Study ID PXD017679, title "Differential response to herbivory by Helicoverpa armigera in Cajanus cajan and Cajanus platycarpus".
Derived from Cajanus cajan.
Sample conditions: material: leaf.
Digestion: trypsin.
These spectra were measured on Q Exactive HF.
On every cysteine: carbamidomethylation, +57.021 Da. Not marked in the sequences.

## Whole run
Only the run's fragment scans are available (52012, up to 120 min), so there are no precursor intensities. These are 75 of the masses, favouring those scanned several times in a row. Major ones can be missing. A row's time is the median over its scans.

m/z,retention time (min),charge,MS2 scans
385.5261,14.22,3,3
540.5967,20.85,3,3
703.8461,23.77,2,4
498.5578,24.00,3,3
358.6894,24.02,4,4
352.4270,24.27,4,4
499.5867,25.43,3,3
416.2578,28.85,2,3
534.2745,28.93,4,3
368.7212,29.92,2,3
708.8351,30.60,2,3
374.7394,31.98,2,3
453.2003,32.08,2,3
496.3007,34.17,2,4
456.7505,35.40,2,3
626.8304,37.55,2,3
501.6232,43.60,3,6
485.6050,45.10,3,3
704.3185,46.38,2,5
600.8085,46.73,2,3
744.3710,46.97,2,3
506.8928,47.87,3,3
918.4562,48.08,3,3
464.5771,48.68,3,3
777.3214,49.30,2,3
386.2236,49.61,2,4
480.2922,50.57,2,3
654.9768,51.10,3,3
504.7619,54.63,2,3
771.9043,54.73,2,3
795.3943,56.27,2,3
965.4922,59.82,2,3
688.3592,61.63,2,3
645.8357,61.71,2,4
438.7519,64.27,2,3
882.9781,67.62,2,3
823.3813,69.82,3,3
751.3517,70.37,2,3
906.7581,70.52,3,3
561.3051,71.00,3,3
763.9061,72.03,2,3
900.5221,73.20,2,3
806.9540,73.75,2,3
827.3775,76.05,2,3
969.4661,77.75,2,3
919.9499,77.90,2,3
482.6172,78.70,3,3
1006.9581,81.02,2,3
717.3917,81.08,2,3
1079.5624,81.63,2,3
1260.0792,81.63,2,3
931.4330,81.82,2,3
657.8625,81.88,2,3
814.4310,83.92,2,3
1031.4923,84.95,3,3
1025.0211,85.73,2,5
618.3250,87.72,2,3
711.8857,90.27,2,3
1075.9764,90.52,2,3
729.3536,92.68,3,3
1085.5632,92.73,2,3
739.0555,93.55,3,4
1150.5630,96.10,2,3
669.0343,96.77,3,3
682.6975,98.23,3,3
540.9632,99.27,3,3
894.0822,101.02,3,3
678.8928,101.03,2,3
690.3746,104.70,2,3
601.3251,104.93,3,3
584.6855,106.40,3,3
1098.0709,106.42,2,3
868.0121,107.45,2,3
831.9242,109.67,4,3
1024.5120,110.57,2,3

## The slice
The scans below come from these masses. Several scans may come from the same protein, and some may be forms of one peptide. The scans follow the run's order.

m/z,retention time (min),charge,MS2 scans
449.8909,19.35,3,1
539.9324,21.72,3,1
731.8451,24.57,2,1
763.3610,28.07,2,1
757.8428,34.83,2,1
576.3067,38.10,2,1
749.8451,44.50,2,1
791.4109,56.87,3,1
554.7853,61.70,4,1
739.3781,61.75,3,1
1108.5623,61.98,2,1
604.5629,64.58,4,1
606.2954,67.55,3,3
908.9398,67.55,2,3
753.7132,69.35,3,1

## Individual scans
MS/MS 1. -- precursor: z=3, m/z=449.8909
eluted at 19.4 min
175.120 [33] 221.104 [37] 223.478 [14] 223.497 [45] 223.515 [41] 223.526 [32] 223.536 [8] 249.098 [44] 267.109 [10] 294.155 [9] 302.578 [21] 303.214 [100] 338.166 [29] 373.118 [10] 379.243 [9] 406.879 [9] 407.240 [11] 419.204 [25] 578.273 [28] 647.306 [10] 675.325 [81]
Peptide call: EHLGVHPCDKR (99%)
Source protein: Uncharacterized protein C5H10.03 (KK1_032189, A0A151RUM8)
Peak assignments:
- y1, 175.120
- b2-H2O, 249.098
- b2, 267.109
- int GVH, 294.155
- y2, 303.214
- y5^2, 338.166
- int PCD, 373.118
- y10^3, 406.879
- int HLGV, 407.240
- b4-H2O, 419.204
- y4, 578.273
- y5, 675.325

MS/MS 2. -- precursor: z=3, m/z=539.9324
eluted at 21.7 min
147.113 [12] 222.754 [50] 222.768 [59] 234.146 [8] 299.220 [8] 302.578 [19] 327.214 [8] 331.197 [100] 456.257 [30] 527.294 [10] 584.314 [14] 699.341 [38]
Peptide call: RAVEAGDNGGSSSVPSK (99%)
Source protein: Ras-related protein Rab11D (KK1_033415, A0A151RRA3)
Peak assignments:
- y1, 147.113
- y2, 234.146
- a3, 299.220
- b3, 327.214
- y3, 331.197
- b4, 456.257
- b5, 527.294
- b6, 584.314
- b7, 699.341

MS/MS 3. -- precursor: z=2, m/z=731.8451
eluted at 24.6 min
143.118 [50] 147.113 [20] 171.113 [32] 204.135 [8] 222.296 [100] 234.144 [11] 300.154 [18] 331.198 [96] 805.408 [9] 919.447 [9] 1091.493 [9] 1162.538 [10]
Peptide call: AVEAGDNGGSSSVPSK at M+1 (99%)
Source protein: Ras-related protein Rab11D (KK1_033415, A0A151RRA3)
Peak assignments:
- a2, 143.118
- y1, 147.113
- b2, 171.113
- y2, 234.144
- b3, 300.154
- y3, 331.198
- y9, 805.408
- y10, 919.447
- y12, 1091.493
- y13, 1162.538

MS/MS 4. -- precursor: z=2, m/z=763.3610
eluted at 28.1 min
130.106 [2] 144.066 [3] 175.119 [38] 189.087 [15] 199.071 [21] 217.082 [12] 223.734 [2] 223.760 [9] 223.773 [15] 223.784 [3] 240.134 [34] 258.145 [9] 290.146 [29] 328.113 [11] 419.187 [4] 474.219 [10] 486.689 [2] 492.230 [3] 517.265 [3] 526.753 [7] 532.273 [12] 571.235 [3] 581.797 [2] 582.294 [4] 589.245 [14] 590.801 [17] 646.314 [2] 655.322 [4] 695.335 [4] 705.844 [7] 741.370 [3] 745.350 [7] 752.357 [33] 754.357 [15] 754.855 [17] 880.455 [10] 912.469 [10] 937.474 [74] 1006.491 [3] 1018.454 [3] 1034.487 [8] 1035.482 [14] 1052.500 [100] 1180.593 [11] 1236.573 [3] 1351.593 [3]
Peptide call: DTEKN[Deamidated]GKGYLEDR (99%)
Source protein: Glutamine synthetase (KK1_005408, A0A151U0G8)
Peak assignments:
- y1, 175.119
- a2, 189.087
- b2-H2O, 199.071
- b2, 217.082
- int EK-H2O, 240.134
- int EK, 258.145
- y2, 290.146
- b3-H2O, 328.113
- y3, 419.187
- b4, 474.219
- y9^2, 526.753
- y4, 532.273
- b5-H2O, 571.235
- y10-H2O^2, 581.797
- b5, 589.245
- y10^2, 590.801
- y11-H2O^2, 646.314
- y11^2, 655.322
- y5, 695.335
- y12^2, 705.844
- y6, 752.357
- prec-H2O^2, 754.357
- prec-H2O^2 M+1, 754.855
- y7, 880.455
- y8, 937.474
- y9-H2O, 1034.487
- y9-NH3, 1035.482
- y9, 1052.500
- y10, 1180.593
- b11, 1236.573
- b12, 1351.593

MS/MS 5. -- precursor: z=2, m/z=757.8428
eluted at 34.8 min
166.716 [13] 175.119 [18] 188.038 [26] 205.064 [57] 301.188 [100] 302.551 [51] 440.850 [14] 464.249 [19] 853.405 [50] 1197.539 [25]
Peptide call: GM[Oxidation]IGSAESSTNYPGK (90%)
Source protein: Uncharacterized protein C5H10.03 (KK1_032189, A0A151RUM8)
Peak assignments:
- b2, 205.064
- y3, 301.188
- y4, 464.249
- y8, 853.405
- y12, 1197.539

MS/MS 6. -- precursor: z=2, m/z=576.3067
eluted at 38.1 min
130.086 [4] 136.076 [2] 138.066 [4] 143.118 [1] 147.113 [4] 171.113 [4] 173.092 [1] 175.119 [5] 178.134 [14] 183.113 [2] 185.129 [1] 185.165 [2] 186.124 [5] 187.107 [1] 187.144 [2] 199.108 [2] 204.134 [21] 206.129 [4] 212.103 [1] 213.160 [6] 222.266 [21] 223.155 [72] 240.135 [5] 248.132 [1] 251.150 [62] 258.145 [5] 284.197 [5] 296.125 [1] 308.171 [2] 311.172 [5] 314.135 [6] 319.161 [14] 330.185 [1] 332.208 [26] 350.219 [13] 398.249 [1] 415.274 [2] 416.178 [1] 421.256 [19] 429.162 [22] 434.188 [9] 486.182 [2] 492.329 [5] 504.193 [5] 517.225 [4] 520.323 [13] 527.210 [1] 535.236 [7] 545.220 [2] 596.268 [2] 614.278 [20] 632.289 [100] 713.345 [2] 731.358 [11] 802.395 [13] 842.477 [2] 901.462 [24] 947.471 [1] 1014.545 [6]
Peptide call: HLVAVPTDDGK (99%)
Source protein: Ras-related protein Rab11D (KK1_033415, A0A151RRA3)
Peak assignments:
- y1-NH3, 130.086
- int VA-CO, 143.118
- y1, 147.113
- int VA, 171.113
- int LV-CO, 185.165
- y2-H2O, 186.124
- y2-NH3, 187.107
- int PT, 199.108
- y2, 204.134
- int LV, 213.160
- a2, 223.155
- b2, 251.150
- int LVA, 284.197
- int PTD-H2O, 296.125
- int PTD, 314.135
- y3, 319.161
- b3-H2O, 332.208
- b3, 350.219
- y4-H2O, 416.178
- b4, 421.256
- int PTDD, 429.162
- y4, 434.188
- int PTDDG, 486.182
- a5, 492.329
- y5-H2O, 517.225
- b5, 520.323
- y5, 535.236
- y6-H2O, 614.278
- y6, 632.289
- y7-H2O, 713.345
- y7, 731.358
- y8, 802.395
- y9, 901.462
- y10, 1014.545

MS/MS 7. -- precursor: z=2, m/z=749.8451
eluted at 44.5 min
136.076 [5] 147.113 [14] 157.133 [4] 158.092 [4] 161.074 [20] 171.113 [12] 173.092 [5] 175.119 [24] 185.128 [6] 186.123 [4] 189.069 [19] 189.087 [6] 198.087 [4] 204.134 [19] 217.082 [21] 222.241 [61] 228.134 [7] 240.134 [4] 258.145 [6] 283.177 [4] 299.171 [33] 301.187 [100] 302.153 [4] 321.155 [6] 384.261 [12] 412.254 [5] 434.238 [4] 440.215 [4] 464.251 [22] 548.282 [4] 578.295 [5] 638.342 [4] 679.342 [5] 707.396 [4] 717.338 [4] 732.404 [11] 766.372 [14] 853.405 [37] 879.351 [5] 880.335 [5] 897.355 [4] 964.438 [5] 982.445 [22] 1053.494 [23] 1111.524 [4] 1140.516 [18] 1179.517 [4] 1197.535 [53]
Compared with scan 5, the neutral mass is about 16.00 Da lighter. The peaks in common include scan 5's y3, y4, y8 and y12. Shifted by that mass: scan 5's b2 to 189.069.
Peptide call: GMIGSAESSTNYPGK (99%)
Source protein: Uncharacterized protein C5H10.03 (KK1_032189, A0A151RUM8)
Peak assignments:
- immonium Y, 136.076
- y1, 147.113
- a2, 161.074
- int IG, 171.113
- y2-H2O, 186.123
- b2, 189.069
- int ST, 189.087
- y2, 204.134
- int ES, 217.082
- int IGS-H2O, 240.134
- int IGS, 258.145
- y3-H2O, 283.177
- y3, 301.187
- b3, 302.153
- y4, 464.251
- y5, 578.295
- y6, 679.342
- y7, 766.372
- y8, 853.405
- y9-H2O, 964.438
- y9, 982.445
- y10, 1053.494
- y11, 1140.516
- y12-H2O, 1179.517
- y12, 1197.535

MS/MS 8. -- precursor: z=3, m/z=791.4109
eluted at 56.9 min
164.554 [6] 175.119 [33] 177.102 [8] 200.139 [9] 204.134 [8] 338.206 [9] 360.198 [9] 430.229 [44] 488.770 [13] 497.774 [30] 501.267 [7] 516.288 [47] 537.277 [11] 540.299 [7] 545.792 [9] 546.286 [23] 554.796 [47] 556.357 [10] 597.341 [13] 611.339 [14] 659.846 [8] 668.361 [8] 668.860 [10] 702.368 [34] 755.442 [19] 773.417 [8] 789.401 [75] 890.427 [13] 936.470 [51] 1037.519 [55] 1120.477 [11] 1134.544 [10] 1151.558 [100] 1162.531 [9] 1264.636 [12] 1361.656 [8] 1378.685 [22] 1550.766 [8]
Peptide call: RLTGKHETANINTFSWGVANR (99%)
Source protein: Glutamine synthetase (KK1_005408, A0A151U0G8)
Peak assignments:
- y1, 175.119
- b6-H2O^2, 338.206
- y3, 360.198
- b9-H2O^2, 488.770
- b9^2, 497.774
- y5, 516.288
- b10-H2O^2, 545.792
- b10-NH3^2, 546.286
- b10^2, 554.796
- b5, 556.357
- b11^2, 611.339
- b12-NH3^2, 659.846
- b12^2, 668.361
- b12^2 M+1, 668.860
- y6, 702.368
- y7, 789.401
- y8, 936.470
- y9, 1037.519
- y10, 1151.558
- y11, 1264.636
- y12-NH3, 1361.656
- y12, 1378.685
- y14, 1550.766

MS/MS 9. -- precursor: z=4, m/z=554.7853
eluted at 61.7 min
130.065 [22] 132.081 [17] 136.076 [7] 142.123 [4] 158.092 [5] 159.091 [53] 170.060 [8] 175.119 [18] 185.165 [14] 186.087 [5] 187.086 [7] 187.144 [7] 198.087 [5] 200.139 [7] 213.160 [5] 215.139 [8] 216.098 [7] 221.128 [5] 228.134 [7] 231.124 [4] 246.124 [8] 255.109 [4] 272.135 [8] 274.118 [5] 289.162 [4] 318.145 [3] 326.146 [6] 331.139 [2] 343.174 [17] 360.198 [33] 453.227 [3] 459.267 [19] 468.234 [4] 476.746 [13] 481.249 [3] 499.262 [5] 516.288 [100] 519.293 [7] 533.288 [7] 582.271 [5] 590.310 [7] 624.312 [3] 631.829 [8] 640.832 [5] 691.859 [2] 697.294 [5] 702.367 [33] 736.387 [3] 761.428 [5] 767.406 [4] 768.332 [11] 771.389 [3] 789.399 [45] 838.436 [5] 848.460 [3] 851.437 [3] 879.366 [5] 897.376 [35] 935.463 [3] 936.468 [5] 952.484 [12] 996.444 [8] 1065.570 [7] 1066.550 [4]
Compared with scan 8, the neutral mass is about 156.10 Da lighter. The peaks in common include that scan's y1, y3, y5, y6, y7 and y8. Shifted by that mass, divided by the ion's charge: that scan's b10^2 to 476.746 (b9^2 here), b11^2 to 533.288 (b10^2 here), b12^2 to 590.310 (b11^2 here).
Peptide call: LTGKHETANINTFSWGVANR (99%)
Source protein: Glutamine synthetase (KK1_005408, A0A151U0G8)
Peak assignments:
- y1-NH3, 158.092
- immonium W, 159.091
- y1, 175.119
- int AN, 186.087
- a2, 187.144
- int NT-H2O, 198.087
- int NI-CO, 200.139
- b2, 215.139
- int NT, 216.098
- int NI, 228.134
- int SW-CO, 246.124
- y2-NH3, 272.135
- int SW, 274.118
- y2, 289.162
- int SWG, 331.139
- y3-NH3, 343.174
- y3, 360.198
- y4, 459.267
- b9-NH3^2, 468.234
- b9^2, 476.746
- y5-NH3, 499.262
- y5, 516.288
- b10^2, 533.288
- b11^2, 590.310
- y11-NH3^2, 624.312
- b12-H2O^2, 631.829
- b12^2, 640.832
- y6, 702.367
- b7, 767.406
- y7-H2O, 771.389
- y7, 789.399
- b8, 838.436
- b9-NH3, 935.463
- y8, 936.468
- b9, 952.484
- b10, 1065.570
Probable second peptide in the scan: IVEADEFMR (2+), giving b2 213.160, y3 453.227, y4 582.271, y5 697.294, y6 768.332, y7 897.376, y8 996.444

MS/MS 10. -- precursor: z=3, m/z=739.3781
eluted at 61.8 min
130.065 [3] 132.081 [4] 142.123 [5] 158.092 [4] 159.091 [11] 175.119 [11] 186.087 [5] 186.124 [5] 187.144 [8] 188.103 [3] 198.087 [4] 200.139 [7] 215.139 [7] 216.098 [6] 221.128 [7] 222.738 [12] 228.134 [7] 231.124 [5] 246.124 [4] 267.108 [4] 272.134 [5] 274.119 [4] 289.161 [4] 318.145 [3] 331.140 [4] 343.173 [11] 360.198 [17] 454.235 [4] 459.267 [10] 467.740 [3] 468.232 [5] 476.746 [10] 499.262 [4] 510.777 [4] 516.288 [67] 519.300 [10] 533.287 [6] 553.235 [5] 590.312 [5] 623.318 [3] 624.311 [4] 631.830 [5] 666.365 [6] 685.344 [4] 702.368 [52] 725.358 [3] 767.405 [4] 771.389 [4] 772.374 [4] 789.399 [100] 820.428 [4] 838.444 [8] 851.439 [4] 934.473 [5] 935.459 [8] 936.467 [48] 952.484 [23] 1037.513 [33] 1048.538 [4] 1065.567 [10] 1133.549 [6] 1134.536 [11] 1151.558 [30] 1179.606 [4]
The same neutral mass as scan 9, in a different charge state and at about the same time. Recurring here: that scan's y1, y2, y3, y4, y5, y6, y7 and y8.
Peptide call: LTGKHETANINTFSWGVANR (99%)
Source protein: Glutamine synthetase (KK1_005408, A0A151U0G8)
Peak assignments:
- y1-NH3, 158.092
- immonium W, 159.091
- y1, 175.119
- int AN, 186.087
- int GK, 186.124
- a2, 187.144
- int NT-CO, 188.103
- int NT-H2O, 198.087
- int NI-CO, 200.139
- b2, 215.139
- int NT, 216.098
- int NI, 228.134
- int SW-CO, 246.124
- int HE, 267.108
- y2-NH3, 272.134
- int SW, 274.119
- y2, 289.161
- int SWG, 331.140
- y3-NH3, 343.173
- y3, 360.198
- y4, 459.267
- b9-H2O^2, 467.740
- b9-NH3^2, 468.232
- b9^2, 476.746
- y5-NH3, 499.262
- y5, 516.288
- b5-H2O, 519.300
- b10^2, 533.287
- b11^2, 590.312
- y11-NH3^2, 624.311
- b12-H2O^2, 631.830
- y6-NH3, 685.344
- y6, 702.368
- y13^2, 725.358
- b7, 767.405
- y7-H2O, 771.389
- y7-NH3, 772.374
- y7, 789.399
- b8-H2O, 820.428
- b8, 838.444
- b9-H2O, 934.473
- b9-NH3, 935.459
- y8, 936.467
- b9, 952.484
- y9, 1037.513
- b10-NH3, 1048.538
- b10, 1065.567
- y10-H2O, 1133.549
- y10-NH3, 1134.536
- y10, 1151.558
- b11, 1179.606

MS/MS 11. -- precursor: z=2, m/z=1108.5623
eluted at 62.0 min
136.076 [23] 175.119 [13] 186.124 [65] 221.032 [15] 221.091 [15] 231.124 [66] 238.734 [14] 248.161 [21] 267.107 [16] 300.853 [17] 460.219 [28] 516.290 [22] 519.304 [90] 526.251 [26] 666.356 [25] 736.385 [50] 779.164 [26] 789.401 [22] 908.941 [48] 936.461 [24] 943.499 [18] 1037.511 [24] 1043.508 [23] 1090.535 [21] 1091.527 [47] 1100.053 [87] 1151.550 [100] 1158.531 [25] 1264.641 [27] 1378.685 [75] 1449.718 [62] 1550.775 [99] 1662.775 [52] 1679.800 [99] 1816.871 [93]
The same neutral mass as scan 9, in a different charge state and at about the same time. The peaks in common include scan 9's y1, y5, y7 and y8.
Peptide call: LTGKHETANINTFSWGVANR (99%)
Source protein: Glutamine synthetase (KK1_005408, A0A151U0G8)
Peak assignments:
- y1, 175.119
- int GK, 186.124
- int HE, 267.107
- y5, 516.290
- b5-H2O, 519.304
- b6, 666.356
- y7, 789.401
- y16^2, 908.941
- y8, 936.461
- y9, 1037.511
- y19-NH3^2, 1043.508
- prec-NH3^2, 1100.053
- y10, 1151.550
- y11, 1264.641
- y12, 1378.685
- y13, 1449.718
- y14, 1550.775
- y15-NH3, 1662.775
- y15, 1679.800
- y16, 1816.871

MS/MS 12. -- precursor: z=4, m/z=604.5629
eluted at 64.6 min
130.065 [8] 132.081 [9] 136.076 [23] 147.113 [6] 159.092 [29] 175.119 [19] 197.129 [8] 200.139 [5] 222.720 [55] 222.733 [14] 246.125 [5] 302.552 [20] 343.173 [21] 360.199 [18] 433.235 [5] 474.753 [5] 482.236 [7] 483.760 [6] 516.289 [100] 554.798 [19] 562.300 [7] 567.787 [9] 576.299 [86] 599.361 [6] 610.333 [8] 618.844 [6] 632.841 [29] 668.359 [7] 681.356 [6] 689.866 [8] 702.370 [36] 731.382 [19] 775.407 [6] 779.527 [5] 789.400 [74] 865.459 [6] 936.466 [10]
Compared with scan 8, this peptide measures about 43.01 Da heavier. Shared peaks include that scan's y1, y3, y5, y6, y7 and y8. Moved by the same mass, divided by the ion's charge: that scan's b5 to 599.361, b10^2 to 576.299, b11^2 to 632.841, b12^2 to 689.866.
Peptide call: RLTGK[Carbamyl]HETANINTFSWGVANR (75%) / [Carbamyl]-RLTGKHETANINTFSWGVANR (10%)
Source protein: Glutamine synthetase (KK1_005408, A0A151U0G8)
Peak assignments (best match):
- immonium W, 159.092
- y1, 175.119
- y3-NH3, 343.173
- y3, 360.199
- b7^2, 433.235
- b8-H2O^2, 474.753
- b8^2, 483.760
- y5, 516.289
- b10-NH3^2, 567.787
- b10^2, 576.299
- b5, 599.361
- b11^2, 632.841
- b12-NH3^2, 681.356
- b12^2, 689.866
- y6, 702.370
- b13-H2O^2, 731.382
- y7, 789.400
- b7, 865.459
- y8, 936.466

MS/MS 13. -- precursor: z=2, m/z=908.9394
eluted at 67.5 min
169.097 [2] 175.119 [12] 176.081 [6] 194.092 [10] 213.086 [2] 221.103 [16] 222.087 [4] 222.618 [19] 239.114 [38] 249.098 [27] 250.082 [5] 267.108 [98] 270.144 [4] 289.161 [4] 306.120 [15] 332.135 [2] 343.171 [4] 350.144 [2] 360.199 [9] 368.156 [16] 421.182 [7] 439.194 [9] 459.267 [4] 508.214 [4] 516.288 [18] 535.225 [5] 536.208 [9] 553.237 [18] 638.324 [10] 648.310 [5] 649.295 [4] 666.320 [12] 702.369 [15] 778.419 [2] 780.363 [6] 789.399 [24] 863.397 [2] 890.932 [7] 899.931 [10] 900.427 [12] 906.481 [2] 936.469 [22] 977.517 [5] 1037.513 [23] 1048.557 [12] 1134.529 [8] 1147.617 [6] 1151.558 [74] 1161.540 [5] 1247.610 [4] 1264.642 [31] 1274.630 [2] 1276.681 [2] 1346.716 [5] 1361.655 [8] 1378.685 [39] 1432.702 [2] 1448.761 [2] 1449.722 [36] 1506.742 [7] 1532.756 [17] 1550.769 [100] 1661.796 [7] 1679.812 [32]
Compared with scan 11, this peptide measures about 399.25 Da lighter. The peaks in common include that scan's y8, y9, y10, y11, y12, y13, y14 and y15. Moved by the same mass: that scan's b6 to 267.108 (b2 here).
Peptide call: HETANINTFSWGVANR (99%)
Source protein: Glutamine synthetase (KK1_005408, A0A151U0G8)
Peak assignments:
- y1, 175.119
- a2, 239.114
- b2-H2O, 249.098
- b2, 267.108
- y2, 289.161
- y3-NH3, 343.171
- b3-H2O, 350.144
- y3, 360.199
- b3, 368.156
- b4-H2O, 421.182
- b4, 439.194
- y4, 459.267
- y5, 516.288
- b5-H2O, 535.225
- b5-NH3, 536.208
- b5, 553.237
- a6, 638.324
- b6-H2O, 648.310
- b6-NH3, 649.295
- b6, 666.320
- y6, 702.369
- b7, 780.363
- y7, 789.399
- b8-H2O, 863.397
- prec-H2O^2, 899.931
- prec-NH3^2, 900.427
- y8, 936.469
- y9, 1037.513
- y10-NH3, 1134.529
- y10, 1151.558
- y11-NH3, 1247.610
- y11, 1264.642
- y12-NH3, 1361.655
- y12, 1378.685
- y13-NH3, 1432.702
- y13, 1449.722
- y14-H2O, 1532.756
- y14, 1550.769
- y15-H2O, 1661.796
- y15, 1679.812

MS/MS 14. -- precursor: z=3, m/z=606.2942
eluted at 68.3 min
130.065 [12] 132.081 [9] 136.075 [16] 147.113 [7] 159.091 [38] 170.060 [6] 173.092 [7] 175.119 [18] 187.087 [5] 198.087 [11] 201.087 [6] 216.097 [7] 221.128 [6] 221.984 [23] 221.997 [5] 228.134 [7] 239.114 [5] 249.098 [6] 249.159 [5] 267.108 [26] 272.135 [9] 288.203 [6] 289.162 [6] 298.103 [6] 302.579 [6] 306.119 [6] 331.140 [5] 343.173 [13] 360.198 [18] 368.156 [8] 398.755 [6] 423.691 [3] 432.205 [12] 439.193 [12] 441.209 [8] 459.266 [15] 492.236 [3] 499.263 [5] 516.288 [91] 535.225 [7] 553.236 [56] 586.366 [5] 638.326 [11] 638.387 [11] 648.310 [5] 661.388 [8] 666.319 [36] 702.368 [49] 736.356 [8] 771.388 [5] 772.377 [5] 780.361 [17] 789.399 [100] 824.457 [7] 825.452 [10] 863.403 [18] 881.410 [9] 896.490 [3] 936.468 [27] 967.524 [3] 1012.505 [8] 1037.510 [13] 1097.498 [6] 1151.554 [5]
Same neutral mass as scan 13, at another charge. The peaks in common include that scan's y3, y4, y5, y6, y7, y8, y9 and y10.
Peptide call: HETANINTFSWGVANR (99%)
Source protein: Glutamine synthetase (KK1_005408, A0A151U0G8)
Peak assignments:
- immonium W, 159.091
- int TA, 173.092
- y1, 175.119
- int NT-H2O, 198.087
- int NT, 216.097
- int NI, 228.134
- a2, 239.114
- b2-H2O, 249.098
- b2, 267.108
- y2-NH3, 272.135
- y2, 289.162
- int SWG, 331.140
- y3-NH3, 343.173
- y3, 360.198
- b3, 368.156
- b8-H2O^2, 432.205
- b4, 439.193
- b8^2, 441.209
- y4, 459.266
- y5-NH3, 499.263
- y5, 516.288
- b5-H2O, 535.225
- b5, 553.236
- a6, 638.326
- b6-H2O, 648.310
- b6, 666.319
- y6, 702.368
- y7-H2O, 771.388
- y7-NH3, 772.377
- b7, 780.361
- y7, 789.399
- b8-H2O, 863.403
- b8, 881.410
- y8, 936.468
- y9, 1037.510
- b10-H2O, 1097.498
- y10, 1151.554

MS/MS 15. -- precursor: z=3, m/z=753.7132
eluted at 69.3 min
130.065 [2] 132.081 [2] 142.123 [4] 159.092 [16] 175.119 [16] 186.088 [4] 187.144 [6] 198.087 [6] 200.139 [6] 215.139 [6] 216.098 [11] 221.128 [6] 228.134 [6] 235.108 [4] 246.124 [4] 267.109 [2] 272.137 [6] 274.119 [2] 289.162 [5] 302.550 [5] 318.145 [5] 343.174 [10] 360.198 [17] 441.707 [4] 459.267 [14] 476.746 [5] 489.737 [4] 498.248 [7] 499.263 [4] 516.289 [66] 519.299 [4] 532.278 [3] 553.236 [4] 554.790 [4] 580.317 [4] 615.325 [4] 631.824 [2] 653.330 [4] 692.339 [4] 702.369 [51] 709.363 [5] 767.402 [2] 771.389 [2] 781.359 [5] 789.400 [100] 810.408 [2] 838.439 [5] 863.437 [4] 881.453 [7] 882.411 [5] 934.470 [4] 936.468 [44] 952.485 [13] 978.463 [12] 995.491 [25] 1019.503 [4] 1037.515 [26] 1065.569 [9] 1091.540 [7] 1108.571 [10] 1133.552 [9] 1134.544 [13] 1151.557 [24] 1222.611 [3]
Relative to scan 10, this peptide measures about 43.01 Da heavier. Shared peaks include scan 10's y3, y4, y5, y6, y7, y8, y9 and y10. Shifted by that mass, divided by the ion's charge: scan 10's b7 to 810.408, b8 to 881.453, b9 to 995.491, b9^2 to 498.248, b10 to 1108.571.
Peptide call: LTGK[Carbamyl]HETANINTFSWGVANR (90%)
Source protein: Glutamine synthetase (KK1_005408, A0A151U0G8)
Peak assignments:
- immonium W, 159.092
- y1, 175.119
- int AN, 186.088
- a2, 187.144
- int NT-H2O, 198.087
- int NI-CO, 200.139
- b2, 215.139
- int NT, 216.098
- int NI, 228.134
- int FS, 235.108
- int SW-CO, 246.124
- int HE, 267.109
- y2-NH3, 272.137
- int SW, 274.119
- y2, 289.162
- y3-NH3, 343.174
- y3, 360.198
- y4, 459.267
- b9-NH3^2, 489.737
- b9^2, 498.248
- y5-NH3, 499.263
- y5, 516.289
- b10^2, 554.790
- b5, 580.317
- b12-H2O^2, 653.330
- b6-NH3, 692.339
- y6, 702.369
- b6, 709.363
- y7-H2O, 771.389
- y7, 789.400
- b7, 810.408
- b8-H2O, 863.437
- b8, 881.453
- y8, 936.468
- b9-NH3, 978.463
- b9, 995.491
- y9-H2O, 1019.503
- y9, 1037.515
- b10-NH3, 1091.540
- b10, 1108.571
- y10-H2O, 1133.552
- y10, 1151.557
- b11, 1222.611

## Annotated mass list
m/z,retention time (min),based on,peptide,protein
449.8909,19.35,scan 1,EHLGVHPCDKR,Uncharacterized protein C5H10.03 (A0A151RUM8)
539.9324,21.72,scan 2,RAVEAGDNGGSSSVPSK,Ras-related protein Rab11D (A0A151RRA3)
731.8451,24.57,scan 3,AVEAGDNGGSSSVPSK at M+1,Ras-related protein Rab11D (A0A151RRA3)
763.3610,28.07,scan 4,DTEKN[Deamidated]GKGYLEDR,Glutamine synthetase (A0A151U0G8)
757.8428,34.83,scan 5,GM[Oxidation]IGSAESSTNYPGK,Uncharacterized protein C5H10.03 (A0A151RUM8)
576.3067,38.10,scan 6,HLVAVPTDDGK,Ras-related protein Rab11D (A0A151RRA3)
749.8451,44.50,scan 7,GMIGSAESSTNYPGK,Uncharacterized protein C5H10.03 (A0A151RUM8)
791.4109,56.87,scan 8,RLTGKHETANINTFSWGVANR,Glutamine synthetase (A0A151U0G8)
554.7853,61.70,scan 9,LTGKHETANINTFSWGVANR,Glutamine synthetase (A0A151U0G8)
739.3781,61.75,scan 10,LTGKHETANINTFSWGVANR,Glutamine synthetase (A0A151U0G8)
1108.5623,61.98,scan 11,LTGKHETANINTFSWGVANR,Glutamine synthetase (A0A151U0G8)
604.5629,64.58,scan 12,RLTGK[Carbamyl]HETANINTFSWGVANR (site uncertain),Glutamine synthetase (A0A151U0G8)
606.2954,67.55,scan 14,HETANINTFSWGVANR,Glutamine synthetase (A0A151U0G8)
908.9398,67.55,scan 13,HETANINTFSWGVANR,Glutamine synthetase (A0A151U0G8)
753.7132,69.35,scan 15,LTGK[Carbamyl]HETANINTFSWGVANR,Glutamine synthetase (A0A151U0G8)

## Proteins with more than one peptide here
- Scans 1, 5 and 7: 2 peptides of Uncharacterized protein C5H10.03 (KK1_032189, A0A151RUM8). These scans cover residues 171-181 and 283-297 of its 318 residues.
- Scans 2, 3 and 6: 3 peptides of Ras-related protein Rab11D (KK1_033415, A0A151RRA3). These scans cover residues 132-142 and 181-197 of its 218 residues.
- Scans 4, 8, 9, 10, 11, 12, 13, 14 and 15: 4 peptides of Glutamine synthetase (KK1_005408, A0A151U0G8). These scans cover residues 351-371 and 380-392 of its 432 residues.